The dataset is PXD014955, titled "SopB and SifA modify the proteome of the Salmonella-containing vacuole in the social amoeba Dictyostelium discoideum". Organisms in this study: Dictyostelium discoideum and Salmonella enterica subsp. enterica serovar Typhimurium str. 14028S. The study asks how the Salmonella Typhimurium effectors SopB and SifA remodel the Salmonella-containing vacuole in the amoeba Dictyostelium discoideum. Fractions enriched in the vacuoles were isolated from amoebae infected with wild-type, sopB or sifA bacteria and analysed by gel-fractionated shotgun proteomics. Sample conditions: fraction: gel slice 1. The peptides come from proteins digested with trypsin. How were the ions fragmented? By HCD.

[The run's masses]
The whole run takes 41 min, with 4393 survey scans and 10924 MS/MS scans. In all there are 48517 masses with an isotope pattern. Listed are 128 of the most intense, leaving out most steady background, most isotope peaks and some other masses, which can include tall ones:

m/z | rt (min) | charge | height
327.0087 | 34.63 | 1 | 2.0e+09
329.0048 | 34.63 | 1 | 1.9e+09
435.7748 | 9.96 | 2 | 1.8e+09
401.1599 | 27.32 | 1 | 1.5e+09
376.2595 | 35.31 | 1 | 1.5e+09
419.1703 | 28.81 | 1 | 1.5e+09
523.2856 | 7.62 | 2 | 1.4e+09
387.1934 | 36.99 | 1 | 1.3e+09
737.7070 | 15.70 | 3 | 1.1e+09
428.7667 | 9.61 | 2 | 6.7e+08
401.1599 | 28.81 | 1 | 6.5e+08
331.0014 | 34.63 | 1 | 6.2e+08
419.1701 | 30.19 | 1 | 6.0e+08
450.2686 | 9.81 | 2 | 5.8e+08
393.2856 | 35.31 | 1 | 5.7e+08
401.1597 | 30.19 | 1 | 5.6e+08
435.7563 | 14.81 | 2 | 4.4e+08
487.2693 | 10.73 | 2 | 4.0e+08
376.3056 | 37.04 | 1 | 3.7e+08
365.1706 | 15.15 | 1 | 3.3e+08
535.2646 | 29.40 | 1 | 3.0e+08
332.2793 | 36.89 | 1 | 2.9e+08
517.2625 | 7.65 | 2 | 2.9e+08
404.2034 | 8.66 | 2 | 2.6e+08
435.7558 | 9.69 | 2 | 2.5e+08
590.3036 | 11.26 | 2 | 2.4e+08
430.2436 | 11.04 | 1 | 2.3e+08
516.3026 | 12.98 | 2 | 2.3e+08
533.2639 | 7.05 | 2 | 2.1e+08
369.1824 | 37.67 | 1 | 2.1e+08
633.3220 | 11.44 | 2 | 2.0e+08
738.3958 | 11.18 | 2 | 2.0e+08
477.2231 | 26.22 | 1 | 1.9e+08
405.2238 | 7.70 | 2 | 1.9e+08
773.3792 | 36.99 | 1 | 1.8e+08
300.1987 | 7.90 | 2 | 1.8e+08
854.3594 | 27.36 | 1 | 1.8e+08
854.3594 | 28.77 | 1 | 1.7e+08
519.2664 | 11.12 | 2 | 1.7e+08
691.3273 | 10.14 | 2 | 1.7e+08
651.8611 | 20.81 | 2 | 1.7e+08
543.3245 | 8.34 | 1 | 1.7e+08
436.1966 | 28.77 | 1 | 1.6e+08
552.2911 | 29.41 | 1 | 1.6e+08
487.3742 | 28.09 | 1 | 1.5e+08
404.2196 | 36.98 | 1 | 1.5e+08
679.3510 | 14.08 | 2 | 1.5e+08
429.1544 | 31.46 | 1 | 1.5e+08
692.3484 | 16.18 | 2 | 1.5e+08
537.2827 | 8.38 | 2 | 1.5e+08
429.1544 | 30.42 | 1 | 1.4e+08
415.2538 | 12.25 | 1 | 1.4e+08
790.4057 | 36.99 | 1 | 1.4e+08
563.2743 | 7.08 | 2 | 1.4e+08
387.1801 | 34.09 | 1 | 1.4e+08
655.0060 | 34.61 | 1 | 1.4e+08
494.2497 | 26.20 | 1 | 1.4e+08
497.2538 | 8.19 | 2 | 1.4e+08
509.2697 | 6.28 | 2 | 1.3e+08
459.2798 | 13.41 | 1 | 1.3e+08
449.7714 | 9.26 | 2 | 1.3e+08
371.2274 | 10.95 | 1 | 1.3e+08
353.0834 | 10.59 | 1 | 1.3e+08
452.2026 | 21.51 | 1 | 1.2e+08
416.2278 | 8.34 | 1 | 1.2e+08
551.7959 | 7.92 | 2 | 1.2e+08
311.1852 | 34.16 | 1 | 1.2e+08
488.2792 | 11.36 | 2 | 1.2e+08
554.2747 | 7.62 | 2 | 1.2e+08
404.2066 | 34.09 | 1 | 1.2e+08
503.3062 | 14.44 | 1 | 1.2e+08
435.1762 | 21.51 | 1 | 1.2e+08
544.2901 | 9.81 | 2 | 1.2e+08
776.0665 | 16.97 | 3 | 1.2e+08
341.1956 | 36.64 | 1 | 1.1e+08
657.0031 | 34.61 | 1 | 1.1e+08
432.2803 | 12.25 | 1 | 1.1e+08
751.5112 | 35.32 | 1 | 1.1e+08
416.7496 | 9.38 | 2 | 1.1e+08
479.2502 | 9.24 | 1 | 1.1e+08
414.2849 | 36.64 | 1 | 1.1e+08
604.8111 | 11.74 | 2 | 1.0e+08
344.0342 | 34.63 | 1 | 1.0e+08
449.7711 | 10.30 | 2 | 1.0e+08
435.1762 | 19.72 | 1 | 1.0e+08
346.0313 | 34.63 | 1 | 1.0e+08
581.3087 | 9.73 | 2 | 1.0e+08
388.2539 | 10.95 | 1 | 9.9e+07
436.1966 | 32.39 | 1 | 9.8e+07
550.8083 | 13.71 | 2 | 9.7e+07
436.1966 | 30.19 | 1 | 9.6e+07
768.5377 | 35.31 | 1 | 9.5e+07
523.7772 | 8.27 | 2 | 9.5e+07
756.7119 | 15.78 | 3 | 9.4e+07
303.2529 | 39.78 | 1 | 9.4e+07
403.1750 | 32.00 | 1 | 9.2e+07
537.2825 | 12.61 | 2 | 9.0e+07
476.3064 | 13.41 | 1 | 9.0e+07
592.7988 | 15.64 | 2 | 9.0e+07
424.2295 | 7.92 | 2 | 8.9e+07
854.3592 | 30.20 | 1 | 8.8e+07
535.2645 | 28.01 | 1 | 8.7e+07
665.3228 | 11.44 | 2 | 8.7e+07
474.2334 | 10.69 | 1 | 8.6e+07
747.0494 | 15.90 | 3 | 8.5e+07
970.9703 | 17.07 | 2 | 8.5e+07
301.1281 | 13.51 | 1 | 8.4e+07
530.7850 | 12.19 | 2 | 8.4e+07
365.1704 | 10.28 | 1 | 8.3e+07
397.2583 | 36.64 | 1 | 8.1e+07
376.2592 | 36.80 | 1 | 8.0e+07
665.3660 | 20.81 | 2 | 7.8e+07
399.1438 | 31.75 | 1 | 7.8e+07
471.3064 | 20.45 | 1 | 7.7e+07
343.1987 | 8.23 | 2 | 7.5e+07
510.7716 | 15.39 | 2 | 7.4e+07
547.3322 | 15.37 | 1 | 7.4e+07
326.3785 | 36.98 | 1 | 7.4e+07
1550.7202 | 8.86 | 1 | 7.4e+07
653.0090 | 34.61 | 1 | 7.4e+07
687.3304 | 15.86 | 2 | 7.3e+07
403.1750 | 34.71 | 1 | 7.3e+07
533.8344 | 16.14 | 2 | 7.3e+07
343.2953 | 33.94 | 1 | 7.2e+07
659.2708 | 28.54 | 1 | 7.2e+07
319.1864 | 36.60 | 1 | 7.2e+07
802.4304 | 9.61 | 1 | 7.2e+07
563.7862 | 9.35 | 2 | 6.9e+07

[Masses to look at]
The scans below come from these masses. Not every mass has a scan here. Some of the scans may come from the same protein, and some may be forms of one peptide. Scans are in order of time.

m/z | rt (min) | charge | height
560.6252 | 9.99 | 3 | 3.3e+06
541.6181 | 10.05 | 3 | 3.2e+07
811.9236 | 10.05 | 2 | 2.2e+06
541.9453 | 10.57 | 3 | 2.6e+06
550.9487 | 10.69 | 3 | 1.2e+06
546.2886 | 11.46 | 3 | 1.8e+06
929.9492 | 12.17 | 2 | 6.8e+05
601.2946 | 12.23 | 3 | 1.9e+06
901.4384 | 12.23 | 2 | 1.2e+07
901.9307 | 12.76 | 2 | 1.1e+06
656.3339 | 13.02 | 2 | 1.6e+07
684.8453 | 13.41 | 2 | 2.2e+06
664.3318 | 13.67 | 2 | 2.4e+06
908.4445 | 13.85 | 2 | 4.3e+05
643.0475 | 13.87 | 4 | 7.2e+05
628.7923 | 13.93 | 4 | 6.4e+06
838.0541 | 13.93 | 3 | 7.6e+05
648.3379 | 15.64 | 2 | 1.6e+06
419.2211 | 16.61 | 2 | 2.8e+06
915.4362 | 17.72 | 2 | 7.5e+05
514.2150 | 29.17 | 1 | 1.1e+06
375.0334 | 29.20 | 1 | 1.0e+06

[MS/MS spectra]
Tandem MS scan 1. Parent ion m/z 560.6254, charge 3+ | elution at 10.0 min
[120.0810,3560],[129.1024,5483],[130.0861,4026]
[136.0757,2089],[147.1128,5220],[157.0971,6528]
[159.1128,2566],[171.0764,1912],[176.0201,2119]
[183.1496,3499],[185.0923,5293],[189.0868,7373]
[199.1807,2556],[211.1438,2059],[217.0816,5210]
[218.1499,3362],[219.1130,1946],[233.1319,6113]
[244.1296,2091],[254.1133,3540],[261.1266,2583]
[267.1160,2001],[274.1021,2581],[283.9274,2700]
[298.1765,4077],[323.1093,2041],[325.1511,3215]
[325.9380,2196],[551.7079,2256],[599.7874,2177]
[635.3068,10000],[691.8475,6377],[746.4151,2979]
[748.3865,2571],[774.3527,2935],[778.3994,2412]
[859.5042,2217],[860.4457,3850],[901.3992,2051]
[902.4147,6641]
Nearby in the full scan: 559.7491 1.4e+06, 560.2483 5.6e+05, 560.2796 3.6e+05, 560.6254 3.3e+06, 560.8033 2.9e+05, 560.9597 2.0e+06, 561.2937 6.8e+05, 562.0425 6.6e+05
Call: SPLLAEDQH(+57.02)VSEVAK, probability 25% / SPLLAED(+57.02)QHVSEVAK, probability 20% / SPLLAEDQHVSE(+57.02)VAK, probability 15% / SPLLAE(+57.02)DQHVSEVAK, probability 15% / something unlisted, probability 25%
Same sequence; the site is what is uncertain.
Source protein: Vacuolar proton translocating ATPase 100 kDa subunit (vatM, Q54E04), if the peptide is right
Identified fragments for the first candidate: y11^2 = 635.31; a2 = 157.10; y12^2 = 691.85; y1-H2O = 129.10; b2 = 185.09; y1 = 147.11; b3 = 298.18; y1-NH3 = 130.09; y2 = 218.15; y13^2 = 748.39; y3^2 = 159.11; y10^2 = 599.79

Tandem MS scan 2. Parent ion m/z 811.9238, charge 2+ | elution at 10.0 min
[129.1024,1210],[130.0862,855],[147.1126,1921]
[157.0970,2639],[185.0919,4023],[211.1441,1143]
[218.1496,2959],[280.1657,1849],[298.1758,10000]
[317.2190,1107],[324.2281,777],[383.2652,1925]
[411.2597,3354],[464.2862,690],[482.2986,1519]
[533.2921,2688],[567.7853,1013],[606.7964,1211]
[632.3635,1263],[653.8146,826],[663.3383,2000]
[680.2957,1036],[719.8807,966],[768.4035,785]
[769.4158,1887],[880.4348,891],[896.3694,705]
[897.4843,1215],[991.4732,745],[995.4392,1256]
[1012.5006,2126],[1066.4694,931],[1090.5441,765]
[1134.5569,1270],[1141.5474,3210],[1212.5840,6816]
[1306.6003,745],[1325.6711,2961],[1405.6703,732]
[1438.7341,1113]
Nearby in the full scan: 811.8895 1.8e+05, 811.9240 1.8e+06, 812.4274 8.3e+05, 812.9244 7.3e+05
Call: SPLLAEDQHVSEVAK, probability 99%
Source protein: Vacuolar proton translocating ATPase 100 kDa subunit (vatM, Q54E04)
Identified fragments: b3 = 298.18; y11 = 1212.58; b2 = 185.09; b4 = 411.26; y10 = 1141.55; y12 = 1325.67; y2 = 218.15; y5 = 533.29; a2 = 157.10; y9 = 1012.50; y12^2 = 663.34; a4 = 383.27; y1 = 147.11; y7 = 769.42; b3-H2O = 280.17; b5 = 482.30; y6 = 632.36; y8 = 897.48; y11^2 = 606.80; y1-H2O = 129.10; int PL = 211.14; y13 = 1438.73; y3 = 317.22; y13^2 = 719.88; y1-NH3 = 130.09; b12^2 = 653.81; y14^2 = 768.40; int PLL = 324.23; b10 = 1090.54; b9 = 991.47; b13 = 1405.67; b5-H2O = 464.29

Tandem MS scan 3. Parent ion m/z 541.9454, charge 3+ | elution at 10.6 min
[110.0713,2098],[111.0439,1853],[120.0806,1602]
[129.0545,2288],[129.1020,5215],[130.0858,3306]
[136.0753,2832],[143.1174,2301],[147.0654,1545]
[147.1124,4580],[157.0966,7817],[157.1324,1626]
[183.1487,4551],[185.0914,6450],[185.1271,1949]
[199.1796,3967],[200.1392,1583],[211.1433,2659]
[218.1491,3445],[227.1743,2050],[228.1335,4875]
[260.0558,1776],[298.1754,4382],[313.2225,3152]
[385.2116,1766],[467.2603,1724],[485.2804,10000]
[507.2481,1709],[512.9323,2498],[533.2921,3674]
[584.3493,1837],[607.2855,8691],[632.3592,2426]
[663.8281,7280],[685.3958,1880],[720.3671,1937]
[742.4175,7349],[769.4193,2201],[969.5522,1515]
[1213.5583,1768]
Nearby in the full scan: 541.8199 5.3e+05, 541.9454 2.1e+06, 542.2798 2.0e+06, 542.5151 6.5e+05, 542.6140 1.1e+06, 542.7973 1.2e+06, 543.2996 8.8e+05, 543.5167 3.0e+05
Relative to scan 2, this peptide measures about 0.98 Da heavier. Shared peaks include that scan's b2, b3, y1, y2, y5, y6 and y7. Moved by the same mass, divided by the ion's charge: that scan's y11 to 1213.56, y11^2 to 607.29, y12^2 to 663.83, y13^2 to 720.37.
Call: SPLLAEDQ(+0.98)HVSEVAK, probability 95%
Source protein: Vacuolar proton translocating ATPase 100 kDa subunit (vatM, Q54E04)
Identified fragments: y11^2 = 607.29; a2 = 157.10; y12^2 = 663.83; b2 = 185.09; y1-H2O = 129.10; y1 = 147.11; int PL-CO = 183.15; b3 = 298.18; int LL-CO = 199.18; y5 = 533.29; y2 = 218.15; y1-NH3 = 130.09; int PL = 211.14; y14^3 = 512.93; y6 = 632.36; y7 = 769.42; imm. H = 110.07; int LL = 227.17; int LA = 185.13; y13^2 = 720.37; y11 = 1213.56; y7^2 = 385.21; y9^2 = 507.25; int LA-CO = 157.13; y2-H2O = 200.14

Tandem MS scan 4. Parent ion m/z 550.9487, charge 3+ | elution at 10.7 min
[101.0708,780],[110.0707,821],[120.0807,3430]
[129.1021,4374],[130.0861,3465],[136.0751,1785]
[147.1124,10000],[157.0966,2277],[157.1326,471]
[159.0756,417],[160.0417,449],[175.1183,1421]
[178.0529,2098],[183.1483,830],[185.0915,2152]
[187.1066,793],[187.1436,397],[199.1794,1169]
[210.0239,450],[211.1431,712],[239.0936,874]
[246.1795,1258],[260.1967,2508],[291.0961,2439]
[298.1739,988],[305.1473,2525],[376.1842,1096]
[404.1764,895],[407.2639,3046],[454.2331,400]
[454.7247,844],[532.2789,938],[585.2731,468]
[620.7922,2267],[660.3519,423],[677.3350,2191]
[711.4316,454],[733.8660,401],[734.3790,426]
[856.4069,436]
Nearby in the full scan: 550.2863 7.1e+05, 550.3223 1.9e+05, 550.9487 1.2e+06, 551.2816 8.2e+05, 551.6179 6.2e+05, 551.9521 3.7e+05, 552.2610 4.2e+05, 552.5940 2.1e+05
Call: SPLLAEDQHVS(+27.99)EVAK, probability 35% / something unlisted, probability 65%
Source protein: Vacuolar proton translocating ATPase 100 kDa subunit (vatM, Q54E04), if the peptide is right
Identified fragments: y1 = 147.11; y1-H2O = 129.10; y1-NH3 = 130.09; a2 = 157.10; y11^2 = 620.79; y12^2 = 677.34; b2 = 185.09; b3 = 298.17; y8-NH3^2 = 454.72; int PL-CO = 183.15; imm. H = 110.07; imm. Q = 101.07; int PL = 211.14; y10^2 = 585.27; y6 = 660.35; y8-H2O^2 = 454.23

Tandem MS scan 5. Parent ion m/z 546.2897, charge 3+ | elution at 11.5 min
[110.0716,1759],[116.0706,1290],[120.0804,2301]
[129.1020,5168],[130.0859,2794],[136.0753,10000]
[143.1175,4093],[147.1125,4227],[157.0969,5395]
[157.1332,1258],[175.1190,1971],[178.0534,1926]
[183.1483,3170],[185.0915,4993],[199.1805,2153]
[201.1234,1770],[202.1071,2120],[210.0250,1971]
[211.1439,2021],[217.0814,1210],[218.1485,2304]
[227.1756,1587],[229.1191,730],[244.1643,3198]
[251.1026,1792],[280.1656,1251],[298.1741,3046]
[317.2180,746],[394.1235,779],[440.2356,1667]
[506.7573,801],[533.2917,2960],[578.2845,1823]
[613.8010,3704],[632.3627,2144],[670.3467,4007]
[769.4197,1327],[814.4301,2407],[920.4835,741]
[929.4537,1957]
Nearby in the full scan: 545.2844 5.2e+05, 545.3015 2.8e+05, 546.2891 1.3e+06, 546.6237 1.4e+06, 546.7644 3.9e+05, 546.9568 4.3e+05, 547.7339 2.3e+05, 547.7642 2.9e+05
Compared with scan 2, this peptide measures about 14.01 Da heavier. Shared peaks include that scan's b2, b3, y1, y2, y3, y5, y6 and y7. Moved by the same mass, divided by the ion's charge: scan 2's y11^2 to 613.80, y12^2 to 670.35.
Call: SPLLAE(+14.02)DQHVSEVAK, probability 90%
Source protein: Vacuolar proton translocating ATPase 100 kDa subunit (vatM, Q54E04)
Identified fragments: a2 = 157.10; y1-H2O = 129.10; b2 = 185.09; y1 = 147.11; y12^2 = 670.35; y11^2 = 613.80; int PL-CO = 183.15; b3 = 298.17; y5 = 533.29; y1-NH3 = 130.09; y2 = 218.15; int LL-CO = 199.18; y6 = 632.36; int PL = 211.14; y10^2 = 578.28; y2-NH3 = 201.12; imm. H = 110.07; y8-H2O^2 = 440.24; int LL = 227.18; y7 = 769.42; b3-H2O = 280.17; int SE = 217.08; y9^2 = 506.76; y3 = 317.22; int EV = 229.12

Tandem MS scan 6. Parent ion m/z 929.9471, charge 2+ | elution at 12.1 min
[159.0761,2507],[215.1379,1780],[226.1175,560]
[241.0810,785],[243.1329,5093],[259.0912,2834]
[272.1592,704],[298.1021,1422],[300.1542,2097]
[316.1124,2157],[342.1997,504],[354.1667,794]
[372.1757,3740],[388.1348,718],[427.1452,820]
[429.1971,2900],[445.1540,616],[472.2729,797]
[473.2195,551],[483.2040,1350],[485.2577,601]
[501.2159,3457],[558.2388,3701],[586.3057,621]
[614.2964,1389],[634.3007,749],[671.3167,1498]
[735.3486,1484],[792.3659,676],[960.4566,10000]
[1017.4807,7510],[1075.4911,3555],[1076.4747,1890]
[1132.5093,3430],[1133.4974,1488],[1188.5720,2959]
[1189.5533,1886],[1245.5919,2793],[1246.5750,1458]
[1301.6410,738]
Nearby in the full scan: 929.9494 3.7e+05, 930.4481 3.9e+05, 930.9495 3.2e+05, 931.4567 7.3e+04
Call: IEEE(+57.02)IIDPQTGEETAK, probability 35% / (+57.02)-IEEEIIDPQTGEETAK, probability 15% / IEEEIID(+57.02)PQTGEETAK, probability 10% / IEE(+57.02)EIIDPQTGEETAK, probability 5% / something unlisted, probability 35%
Same sequence; the site is what is uncertain.
Source protein: Vacuolar proton translocating ATPase 100 kDa subunit (vatM, Q54E04), if the peptide is right
Identified fragments for the first candidate: y9 = 960.46; b2 = 243.13; b3 = 372.18; b4 = 558.24; y10 = 1075.49; y11 = 1188.57; int EE(+57.02)I = 429.20; int EE = 259.09; int TG = 159.08; int EE(+57.02) = 316.11; int E(+57.02)I = 300.15; a2 = 215.14; b5 = 671.32; y7 = 735.35; int EE(+57.02)-H2O = 298.10; int EEE(+57.02)-H2O = 427.15; b3-H2O = 354.17; int EE-H2O = 241.08; y6 = 634.30; y12 = 1301.64; int E(+57.02)I-CO = 272.16; int EEE(+57.02) = 445.15; int PQ = 226.12; int IID = 342.20

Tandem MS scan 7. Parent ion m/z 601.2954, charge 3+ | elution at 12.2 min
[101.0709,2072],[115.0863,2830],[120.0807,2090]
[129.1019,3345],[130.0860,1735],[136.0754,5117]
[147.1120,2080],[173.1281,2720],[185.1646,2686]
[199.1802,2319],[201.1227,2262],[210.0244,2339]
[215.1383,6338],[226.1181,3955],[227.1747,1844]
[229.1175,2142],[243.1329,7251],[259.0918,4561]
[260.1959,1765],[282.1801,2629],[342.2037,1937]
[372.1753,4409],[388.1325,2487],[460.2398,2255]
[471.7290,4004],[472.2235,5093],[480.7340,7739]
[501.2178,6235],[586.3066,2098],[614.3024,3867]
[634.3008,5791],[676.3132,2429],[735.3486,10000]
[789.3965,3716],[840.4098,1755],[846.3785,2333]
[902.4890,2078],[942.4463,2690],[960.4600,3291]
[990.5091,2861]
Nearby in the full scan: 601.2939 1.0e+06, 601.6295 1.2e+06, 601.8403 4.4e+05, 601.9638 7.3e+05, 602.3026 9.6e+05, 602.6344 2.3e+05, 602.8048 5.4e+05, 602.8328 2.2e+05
Call: IEEEIIDPQTGEETAK, probability 99%
Source protein: Vacuolar proton translocating ATPase 100 kDa subunit (vatM, Q54E04)
Identified fragments: y7 = 735.35; y9^2 = 480.73; b2 = 243.13; a2 = 215.14; b4 = 501.22; y6 = 634.30; y9-NH3^2 = 472.22; int EE = 259.09; b3 = 372.18; y9-H2O^2 = 471.73; int PQ = 226.12; b5 = 614.30; y1-H2O = 129.10; y9 = 960.46; y9-H2O = 942.45; int EEE = 388.13; y8-NH3 = 846.38; int II-CO = 199.18; y2-NH3 = 201.12; int ID = 229.12; a5 = 586.31; y1 = 147.11; imm. Q = 101.07; int IID = 342.20; int II = 227.17; y1-NH3 = 130.09

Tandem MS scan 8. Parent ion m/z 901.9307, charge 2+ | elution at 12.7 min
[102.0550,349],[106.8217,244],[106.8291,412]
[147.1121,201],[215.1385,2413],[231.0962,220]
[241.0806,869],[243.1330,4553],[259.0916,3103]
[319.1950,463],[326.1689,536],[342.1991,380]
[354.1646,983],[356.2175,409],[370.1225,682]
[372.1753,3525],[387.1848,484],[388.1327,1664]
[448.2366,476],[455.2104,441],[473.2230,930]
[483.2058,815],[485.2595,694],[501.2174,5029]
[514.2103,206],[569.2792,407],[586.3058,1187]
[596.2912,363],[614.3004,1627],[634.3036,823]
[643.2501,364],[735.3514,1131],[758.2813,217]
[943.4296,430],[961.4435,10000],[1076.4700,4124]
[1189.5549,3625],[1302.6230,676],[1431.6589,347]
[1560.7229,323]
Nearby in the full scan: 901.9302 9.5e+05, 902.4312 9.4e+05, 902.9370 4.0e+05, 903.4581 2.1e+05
Relative to scan 7, the neutral mass is about 0.98 Da heavier. Recurring here: that scan's b2, b3, b4, b5, y1, y6 and y7. Shifted by that mass: scan 7's y9 to 961.44.
Call: IEEEIIDPQ(+0.98)TGEETAK, probability 98%
Source protein: Vacuolar proton translocating ATPase 100 kDa subunit (vatM, Q54E04)
Identified fragments: y9 = 961.44; b4 = 501.22; b2 = 243.13; y10 = 1076.47; y11 = 1189.55; b3 = 372.18; int EE = 259.09; a2 = 215.14; int EEE = 388.13; b5 = 614.30; a5 = 586.31; y7 = 735.35; b3-H2O = 354.16; a4 = 473.22; int EE-H2O = 241.08; y6 = 634.30; b4-H2O = 483.21; int EEII = 485.26; int EEE-H2O = 370.12; int IDP = 326.17; y4 = 448.24; y3 = 319.20; int IDPQ(+0.98) = 455.21; y9-H2O = 943.43; int EII = 356.22; int IID = 342.20; int PQ(+0.98)TGEE = 643.25; b5-H2O = 596.29; imm. E = 102.06; y14 = 1560.72; int Q(+0.98)T = 231.10; int PQ(+0.98)TGE = 514.21; y1 = 147.11

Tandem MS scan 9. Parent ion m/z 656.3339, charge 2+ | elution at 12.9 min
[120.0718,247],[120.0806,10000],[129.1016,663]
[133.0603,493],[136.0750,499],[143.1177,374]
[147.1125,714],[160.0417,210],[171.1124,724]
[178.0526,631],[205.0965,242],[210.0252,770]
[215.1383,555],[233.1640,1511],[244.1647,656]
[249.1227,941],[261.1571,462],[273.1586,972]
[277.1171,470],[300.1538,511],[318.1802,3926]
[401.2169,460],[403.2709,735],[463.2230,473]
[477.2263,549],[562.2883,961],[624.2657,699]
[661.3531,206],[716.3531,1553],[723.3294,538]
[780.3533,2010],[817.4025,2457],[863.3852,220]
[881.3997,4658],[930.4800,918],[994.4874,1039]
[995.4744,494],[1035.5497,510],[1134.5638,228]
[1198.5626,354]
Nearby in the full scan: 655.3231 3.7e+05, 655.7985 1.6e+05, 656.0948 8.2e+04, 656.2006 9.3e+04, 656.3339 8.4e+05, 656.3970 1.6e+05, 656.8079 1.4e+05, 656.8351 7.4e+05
Call: LGFITGVM(+15.99)NTDK, probability 99%
Source protein: Vacuolar proton translocating ATPase 100 kDa subunit (vatM, Q54E04)
Identified fragments: imm. F = 120.08; y8 = 881.40; b3 = 318.18; y8-CH4SO = 817.40; y7 = 780.35; y7-CH4SO = 716.35; int FI-CO = 233.16; y9 = 994.49; y9-CH4SO = 930.48; b2 = 171.11; y1 = 147.11; y5 = 624.27; y1-H2O = 129.10; int IT = 215.14; y4 = 477.23; y6 = 723.33; int FI = 261.16; a2 = 143.12; y11 = 1198.56; int GF = 205.10; y8-H2O = 863.39

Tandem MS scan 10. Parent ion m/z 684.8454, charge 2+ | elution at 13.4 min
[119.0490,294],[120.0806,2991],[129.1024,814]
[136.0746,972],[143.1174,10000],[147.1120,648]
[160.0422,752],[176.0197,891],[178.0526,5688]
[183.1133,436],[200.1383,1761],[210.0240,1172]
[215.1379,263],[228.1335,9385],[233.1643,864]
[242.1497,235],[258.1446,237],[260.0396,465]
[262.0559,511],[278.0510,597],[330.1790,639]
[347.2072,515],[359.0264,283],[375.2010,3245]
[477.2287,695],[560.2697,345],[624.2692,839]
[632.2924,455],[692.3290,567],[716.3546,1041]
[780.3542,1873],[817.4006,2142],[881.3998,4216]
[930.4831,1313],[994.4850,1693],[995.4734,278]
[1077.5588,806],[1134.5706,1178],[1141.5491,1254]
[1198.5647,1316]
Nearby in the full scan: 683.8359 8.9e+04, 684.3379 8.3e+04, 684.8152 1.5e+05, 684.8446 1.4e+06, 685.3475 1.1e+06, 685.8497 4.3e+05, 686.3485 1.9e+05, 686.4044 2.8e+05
Against scan 9, this peptide measures about 57.02 Da heavier. Shared peaks include that scan's y1, y4, y5, y7, y8, y9 and y11. Moved by the same mass: that scan's b2 to 228.13, b3 to 375.20.
Call: (+57.02)-LGFITGVM(+15.99)NTDK, probability 85% / something unlisted, probability 15%
Source protein: Vacuolar proton translocating ATPase 100 kDa subunit (vatM, Q54E04)
Identified fragments: a1 = 143.12; b2 = 228.13; y8 = 881.40; b3 = 375.20; imm. F = 120.08; y8-CH4SO = 817.40; y7 = 780.35; a2 = 200.14; y9 = 994.49; y11 = 1198.56; y9-CH4SO = 930.48; y10 = 1141.55; y11-CH4SO = 1134.57; y7-CH4SO = 716.35; y5 = 624.27; y1-H2O = 129.10; y10-CH4SO = 1077.56; y4 = 477.23; y1 = 147.11; a3 = 347.21; y5-CH4SO = 560.27; int IT = 215.14; int TGV = 258.14

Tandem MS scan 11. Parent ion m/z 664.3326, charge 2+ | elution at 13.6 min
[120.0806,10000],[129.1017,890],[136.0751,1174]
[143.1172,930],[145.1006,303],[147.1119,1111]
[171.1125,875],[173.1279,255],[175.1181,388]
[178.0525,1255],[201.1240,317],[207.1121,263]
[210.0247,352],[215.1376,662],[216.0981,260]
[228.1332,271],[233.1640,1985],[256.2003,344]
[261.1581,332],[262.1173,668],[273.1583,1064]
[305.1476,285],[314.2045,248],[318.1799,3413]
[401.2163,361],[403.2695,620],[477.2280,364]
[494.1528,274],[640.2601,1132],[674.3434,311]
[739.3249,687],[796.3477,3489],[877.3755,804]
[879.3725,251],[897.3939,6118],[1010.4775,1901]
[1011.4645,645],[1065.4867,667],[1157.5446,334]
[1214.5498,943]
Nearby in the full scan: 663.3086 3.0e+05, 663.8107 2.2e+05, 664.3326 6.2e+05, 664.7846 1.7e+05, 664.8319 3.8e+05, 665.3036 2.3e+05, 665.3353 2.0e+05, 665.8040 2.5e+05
Against scan 9, this peptide measures about 16.00 Da heavier. The peaks in common include that scan's b2, b3, y1 and y4. Shifted by that mass: that scan's y5 to 640.26, y6 to 739.32, y7 to 796.35, y8 to 897.39, y9 to 1010.48.
Call: LGFITGVM(+31.99)NTDK, probability 90%
Source protein: Vacuolar proton translocating ATPase 100 kDa subunit (vatM, Q54E04)
Identified fragments: imm. F = 120.08; y8 = 897.39; y7 = 796.35; b3 = 318.18; int FI-CO = 233.16; y9 = 1010.48; y5 = 640.26; y1 = 147.11; a2 = 143.12; y1-H2O = 129.10; b2 = 171.11; y6 = 739.32; int IT = 215.14; y4 = 477.23; y10 = 1157.54; int FI = 261.16; int M(+31.99)NTD = 494.15; int NT = 216.10

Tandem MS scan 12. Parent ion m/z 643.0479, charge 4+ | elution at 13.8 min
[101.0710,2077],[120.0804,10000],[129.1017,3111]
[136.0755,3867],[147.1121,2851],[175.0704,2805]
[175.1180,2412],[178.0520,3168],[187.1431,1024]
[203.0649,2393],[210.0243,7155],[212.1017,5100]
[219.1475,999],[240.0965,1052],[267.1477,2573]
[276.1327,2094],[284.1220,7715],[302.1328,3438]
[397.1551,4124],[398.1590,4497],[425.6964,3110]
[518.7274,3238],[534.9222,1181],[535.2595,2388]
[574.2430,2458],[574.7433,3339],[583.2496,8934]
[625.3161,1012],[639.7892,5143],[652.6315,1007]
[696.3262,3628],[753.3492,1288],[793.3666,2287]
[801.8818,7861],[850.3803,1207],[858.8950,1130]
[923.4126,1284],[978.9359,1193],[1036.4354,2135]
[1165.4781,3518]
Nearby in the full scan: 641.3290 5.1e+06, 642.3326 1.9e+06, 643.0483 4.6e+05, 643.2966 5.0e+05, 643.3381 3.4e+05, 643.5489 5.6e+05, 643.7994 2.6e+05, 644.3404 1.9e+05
Call: DSVFFQENPNLIEGEGHEH(+57.02)SAR, probability 25% / DSVFFQENPNLIEGEGH(+57.02)EHSAR, probability 25% / DSVFFQENPNLIEGEGHE(+57.02)HSAR, probability 20% / something unlisted, probability 30%
Same sequence; the site is what is uncertain.
Source protein: Vacuolar proton translocating ATPase 100 kDa subunit (vatM, Q54E04), if the peptide is right
Identified fragments for the first candidate: imm. F = 120.08; y10^2 = 583.25; y14^2 = 801.88; b3-H2O = 284.12; y11^2 = 639.79; int NP = 212.10; y12^2 = 696.33; y10 = 1165.48; b3 = 302.13; y10-NH3^2 = 574.74; y9^2 = 518.73; y7^2 = 425.70; a2 = 175.07; y10-H2O^2 = 574.24; y1 = 175.12; b2 = 203.06; y6 = 793.37; y9 = 1036.44; int FQ = 276.13; imm. Q = 101.07; y13^2 = 753.35; y16^2 = 923.41; y7 = 850.38; y17-NH3^2 = 978.94; y14^3 = 534.92; y15^2 = 858.90

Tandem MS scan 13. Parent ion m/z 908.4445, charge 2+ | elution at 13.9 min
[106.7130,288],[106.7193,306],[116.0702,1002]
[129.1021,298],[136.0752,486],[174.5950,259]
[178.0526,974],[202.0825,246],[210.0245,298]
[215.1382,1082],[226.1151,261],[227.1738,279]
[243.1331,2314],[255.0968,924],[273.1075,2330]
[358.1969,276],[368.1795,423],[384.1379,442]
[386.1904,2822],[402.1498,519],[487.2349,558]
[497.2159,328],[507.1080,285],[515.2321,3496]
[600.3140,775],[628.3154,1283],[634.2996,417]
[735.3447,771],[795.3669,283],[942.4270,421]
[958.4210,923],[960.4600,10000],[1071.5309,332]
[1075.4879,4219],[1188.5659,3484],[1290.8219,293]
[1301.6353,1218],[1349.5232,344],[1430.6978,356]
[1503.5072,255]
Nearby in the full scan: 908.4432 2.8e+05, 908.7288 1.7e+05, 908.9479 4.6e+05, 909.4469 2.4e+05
Relative to scan 7, this peptide measures about 14.01 Da heavier. Shared peaks include that scan's b2, y6, y7 and y9. Moved by the same mass: that scan's b3 to 386.19, b4 to 515.23, b5 to 628.32.
Call: IEE(+14.02)EIIDPQTGEETAK, probability 90%
Source protein: Vacuolar proton translocating ATPase 100 kDa subunit (vatM, Q54E04)
Identified fragments: y9 = 960.46; y10 = 1075.49; b4 = 515.23; y11 = 1188.57; b3 = 386.19; int EE(+14.02) = 273.11; b2 = 243.13; b5 = 628.32; a2 = 215.14; int EE(+14.02)-H2O = 255.10; y7 = 735.34; a4 = 487.23; int EE(+14.02)E = 402.15; int EE(+14.02)E-H2O = 384.14; b3-H2O = 368.18; y6 = 634.30; y13 = 1430.70; b4-H2O = 497.22; y1-H2O = 129.10; int II = 227.17; a3 = 358.20; int PQ = 226.12

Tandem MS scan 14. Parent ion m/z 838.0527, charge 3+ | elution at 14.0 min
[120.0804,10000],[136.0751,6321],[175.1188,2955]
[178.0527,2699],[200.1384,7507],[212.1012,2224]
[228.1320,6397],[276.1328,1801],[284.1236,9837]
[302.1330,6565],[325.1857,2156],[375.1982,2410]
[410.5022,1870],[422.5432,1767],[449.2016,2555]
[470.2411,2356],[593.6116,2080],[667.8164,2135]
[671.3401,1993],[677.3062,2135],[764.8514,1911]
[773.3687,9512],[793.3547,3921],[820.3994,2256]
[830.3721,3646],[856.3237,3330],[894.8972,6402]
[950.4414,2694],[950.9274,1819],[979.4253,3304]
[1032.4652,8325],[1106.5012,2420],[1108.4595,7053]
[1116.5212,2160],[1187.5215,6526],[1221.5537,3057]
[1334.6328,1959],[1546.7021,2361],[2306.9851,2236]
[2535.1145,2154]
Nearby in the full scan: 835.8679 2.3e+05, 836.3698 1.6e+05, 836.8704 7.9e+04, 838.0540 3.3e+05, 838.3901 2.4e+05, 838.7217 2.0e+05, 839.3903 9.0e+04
Call: DSVFFQENPNLIEGEGHEHSAR, probability 90%
Source protein: Vacuolar proton translocating ATPase 100 kDa subunit (vatM, Q54E04)
Identified fragments: imm. F = 120.08; b3-H2O = 284.12; y14^2 = 773.37; y18^2 = 1032.47; int NL-CO = 200.14; y10 = 1108.46; b3 = 302.13; y16^2 = 894.90; int NL = 228.13; y7 = 793.35; y15^2 = 830.37; y9 = 979.43; y11 = 1221.55; y1 = 175.12; y17-NH3^2 = 950.44; b4 = 449.20; y4 = 470.24; int NP = 212.10; int PNL = 325.19; y12^2 = 667.82; y12 = 1334.63; y14-NH3^2 = 764.85; int FQ = 276.13

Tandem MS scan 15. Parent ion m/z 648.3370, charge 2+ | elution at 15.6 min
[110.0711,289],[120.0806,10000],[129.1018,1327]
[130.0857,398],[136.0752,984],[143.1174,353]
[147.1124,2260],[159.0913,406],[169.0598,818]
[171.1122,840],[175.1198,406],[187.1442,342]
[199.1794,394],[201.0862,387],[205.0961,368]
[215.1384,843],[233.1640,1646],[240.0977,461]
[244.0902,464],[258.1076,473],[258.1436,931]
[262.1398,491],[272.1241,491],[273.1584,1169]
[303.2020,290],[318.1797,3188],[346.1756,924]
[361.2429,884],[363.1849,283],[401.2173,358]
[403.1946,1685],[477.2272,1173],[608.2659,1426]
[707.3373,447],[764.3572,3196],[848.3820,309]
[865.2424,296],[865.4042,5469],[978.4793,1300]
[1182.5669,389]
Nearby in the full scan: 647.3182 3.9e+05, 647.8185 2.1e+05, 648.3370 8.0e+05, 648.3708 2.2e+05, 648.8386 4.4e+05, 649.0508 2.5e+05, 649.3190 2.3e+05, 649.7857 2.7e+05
Against scan 9, this peptide measures about 15.99 Da lighter. The peaks in common include scan 9's b2, b3, y1 and y4. Shifted by that mass: that scan's y5 to 608.27, y6 to 707.34, y7 to 764.36, y8 to 865.40, y9 to 978.48.
Call: LGFITGVMNTDK, probability 99%
Source protein: Vacuolar proton translocating ATPase 100 kDa subunit (vatM, Q54E04)
Identified fragments: imm. F = 120.08; y8 = 865.40; y7 = 764.36; b3 = 318.18; y1 = 147.11; y5 = 608.27; y1-H2O = 129.10; y9 = 978.48; y4 = 477.23; int TGV = 258.14; int IT = 215.14; b2 = 171.11; y2 = 262.14; y6 = 707.34; y1-NH3 = 130.09; y11 = 1182.57; int GF = 205.10; a2 = 143.12; int IT-CO = 187.14; y8-NH3 = 848.38; y3 = 363.18

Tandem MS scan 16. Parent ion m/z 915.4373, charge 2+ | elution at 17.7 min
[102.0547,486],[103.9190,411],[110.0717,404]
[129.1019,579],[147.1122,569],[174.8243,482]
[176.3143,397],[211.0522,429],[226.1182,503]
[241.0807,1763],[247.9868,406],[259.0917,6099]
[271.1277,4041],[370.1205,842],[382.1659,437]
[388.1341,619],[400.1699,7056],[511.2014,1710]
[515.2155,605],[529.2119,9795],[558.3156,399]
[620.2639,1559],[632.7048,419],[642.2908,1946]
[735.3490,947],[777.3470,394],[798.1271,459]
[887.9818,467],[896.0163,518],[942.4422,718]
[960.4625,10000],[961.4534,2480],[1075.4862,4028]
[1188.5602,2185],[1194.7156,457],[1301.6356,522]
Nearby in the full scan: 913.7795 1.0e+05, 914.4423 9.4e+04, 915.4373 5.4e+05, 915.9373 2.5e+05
Relative to scan 7, this peptide measures about 28.00 Da heavier. Shared peaks include scan 7's y1, y7 and y9. Moved by the same mass: that scan's b2 to 271.13, b3 to 400.17, b4 to 529.21, b5 to 642.29.
Call: (+27.99)-IEEEIIDPQTGEETAK, probability 85% / something unlisted, probability 15%
Source protein: Vacuolar proton translocating ATPase 100 kDa subunit (vatM, Q54E04)
Identified fragments: y9 = 960.46; b4 = 529.21; b3 = 400.17; int EE = 259.09; b2 = 271.13; y10 = 1075.49; y11 = 1188.56; b5 = 642.29; int EE-H2O = 241.08; b4-H2O = 511.20; y7 = 735.35; int EEE-H2O = 370.12; y9-H2O = 942.44; int EEE = 388.13; y1-H2O = 129.10; y1 = 147.11; int PQ = 226.12; imm. E = 102.05

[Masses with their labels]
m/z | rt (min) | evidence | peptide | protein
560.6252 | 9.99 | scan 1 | SPLLAEDQH(+57.02)VSEVAK (only a guess) | vatM, if the peptide is right
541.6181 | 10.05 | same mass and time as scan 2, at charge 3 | SPLLAEDQHVSEVAK | vatM
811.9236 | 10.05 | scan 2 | SPLLAEDQHVSEVAK | vatM
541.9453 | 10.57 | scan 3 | SPLLAEDQ(+0.98)HVSEVAK | vatM
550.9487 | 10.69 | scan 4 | SPLLAEDQHVS(+27.99)EVAK (only a guess) | vatM, if the peptide is right
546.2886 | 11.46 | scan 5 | SPLLAE(+14.02)DQHVSEVAK | vatM
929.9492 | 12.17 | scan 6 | IEEE(+57.02)IIDPQTGEETAK (only a guess) | vatM, if the peptide is right
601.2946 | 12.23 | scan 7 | IEEEIIDPQTGEETAK | vatM
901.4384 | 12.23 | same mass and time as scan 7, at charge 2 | IEEEIIDPQTGEETAK | vatM
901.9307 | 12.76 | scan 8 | IEEEIIDPQ(+0.98)TGEETAK | vatM
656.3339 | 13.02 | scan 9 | LGFITGVM(+15.99)NTDK | vatM
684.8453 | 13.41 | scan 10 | (+57.02)-LGFITGVM(+15.99)NTDK | vatM
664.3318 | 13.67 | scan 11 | LGFITGVM(+31.99)NTDK | vatM
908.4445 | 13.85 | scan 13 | IEE(+14.02)EIIDPQTGEETAK | vatM
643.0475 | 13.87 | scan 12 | DSVFFQENPNLIEGEGHEH(+57.02)SAR (only a guess) | vatM, if the peptide is right
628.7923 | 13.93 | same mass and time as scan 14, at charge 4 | DSVFFQENPNLIEGEGHEHSAR | vatM
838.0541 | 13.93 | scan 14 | DSVFFQENPNLIEGEGHEHSAR | vatM
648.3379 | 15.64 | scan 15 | LGFITGVMNTDK | vatM
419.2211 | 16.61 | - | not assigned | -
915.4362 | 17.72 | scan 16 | (+27.99)-IEEEIIDPQTGEETAK | vatM
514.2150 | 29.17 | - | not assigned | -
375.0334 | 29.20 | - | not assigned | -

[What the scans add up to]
- Scans 2, 3, 5, 7, 8, 9, 10, 11, 13, 14, 15 and 16: 4 peptides of Vacuolar proton translocating ATPase 100 kDa subunit (vatM, Q54E04). These scans cover residues 141-177, 182-193 and 216-231 of its 815 residues. Scans 1, 4, 6 and 12 may belong here too.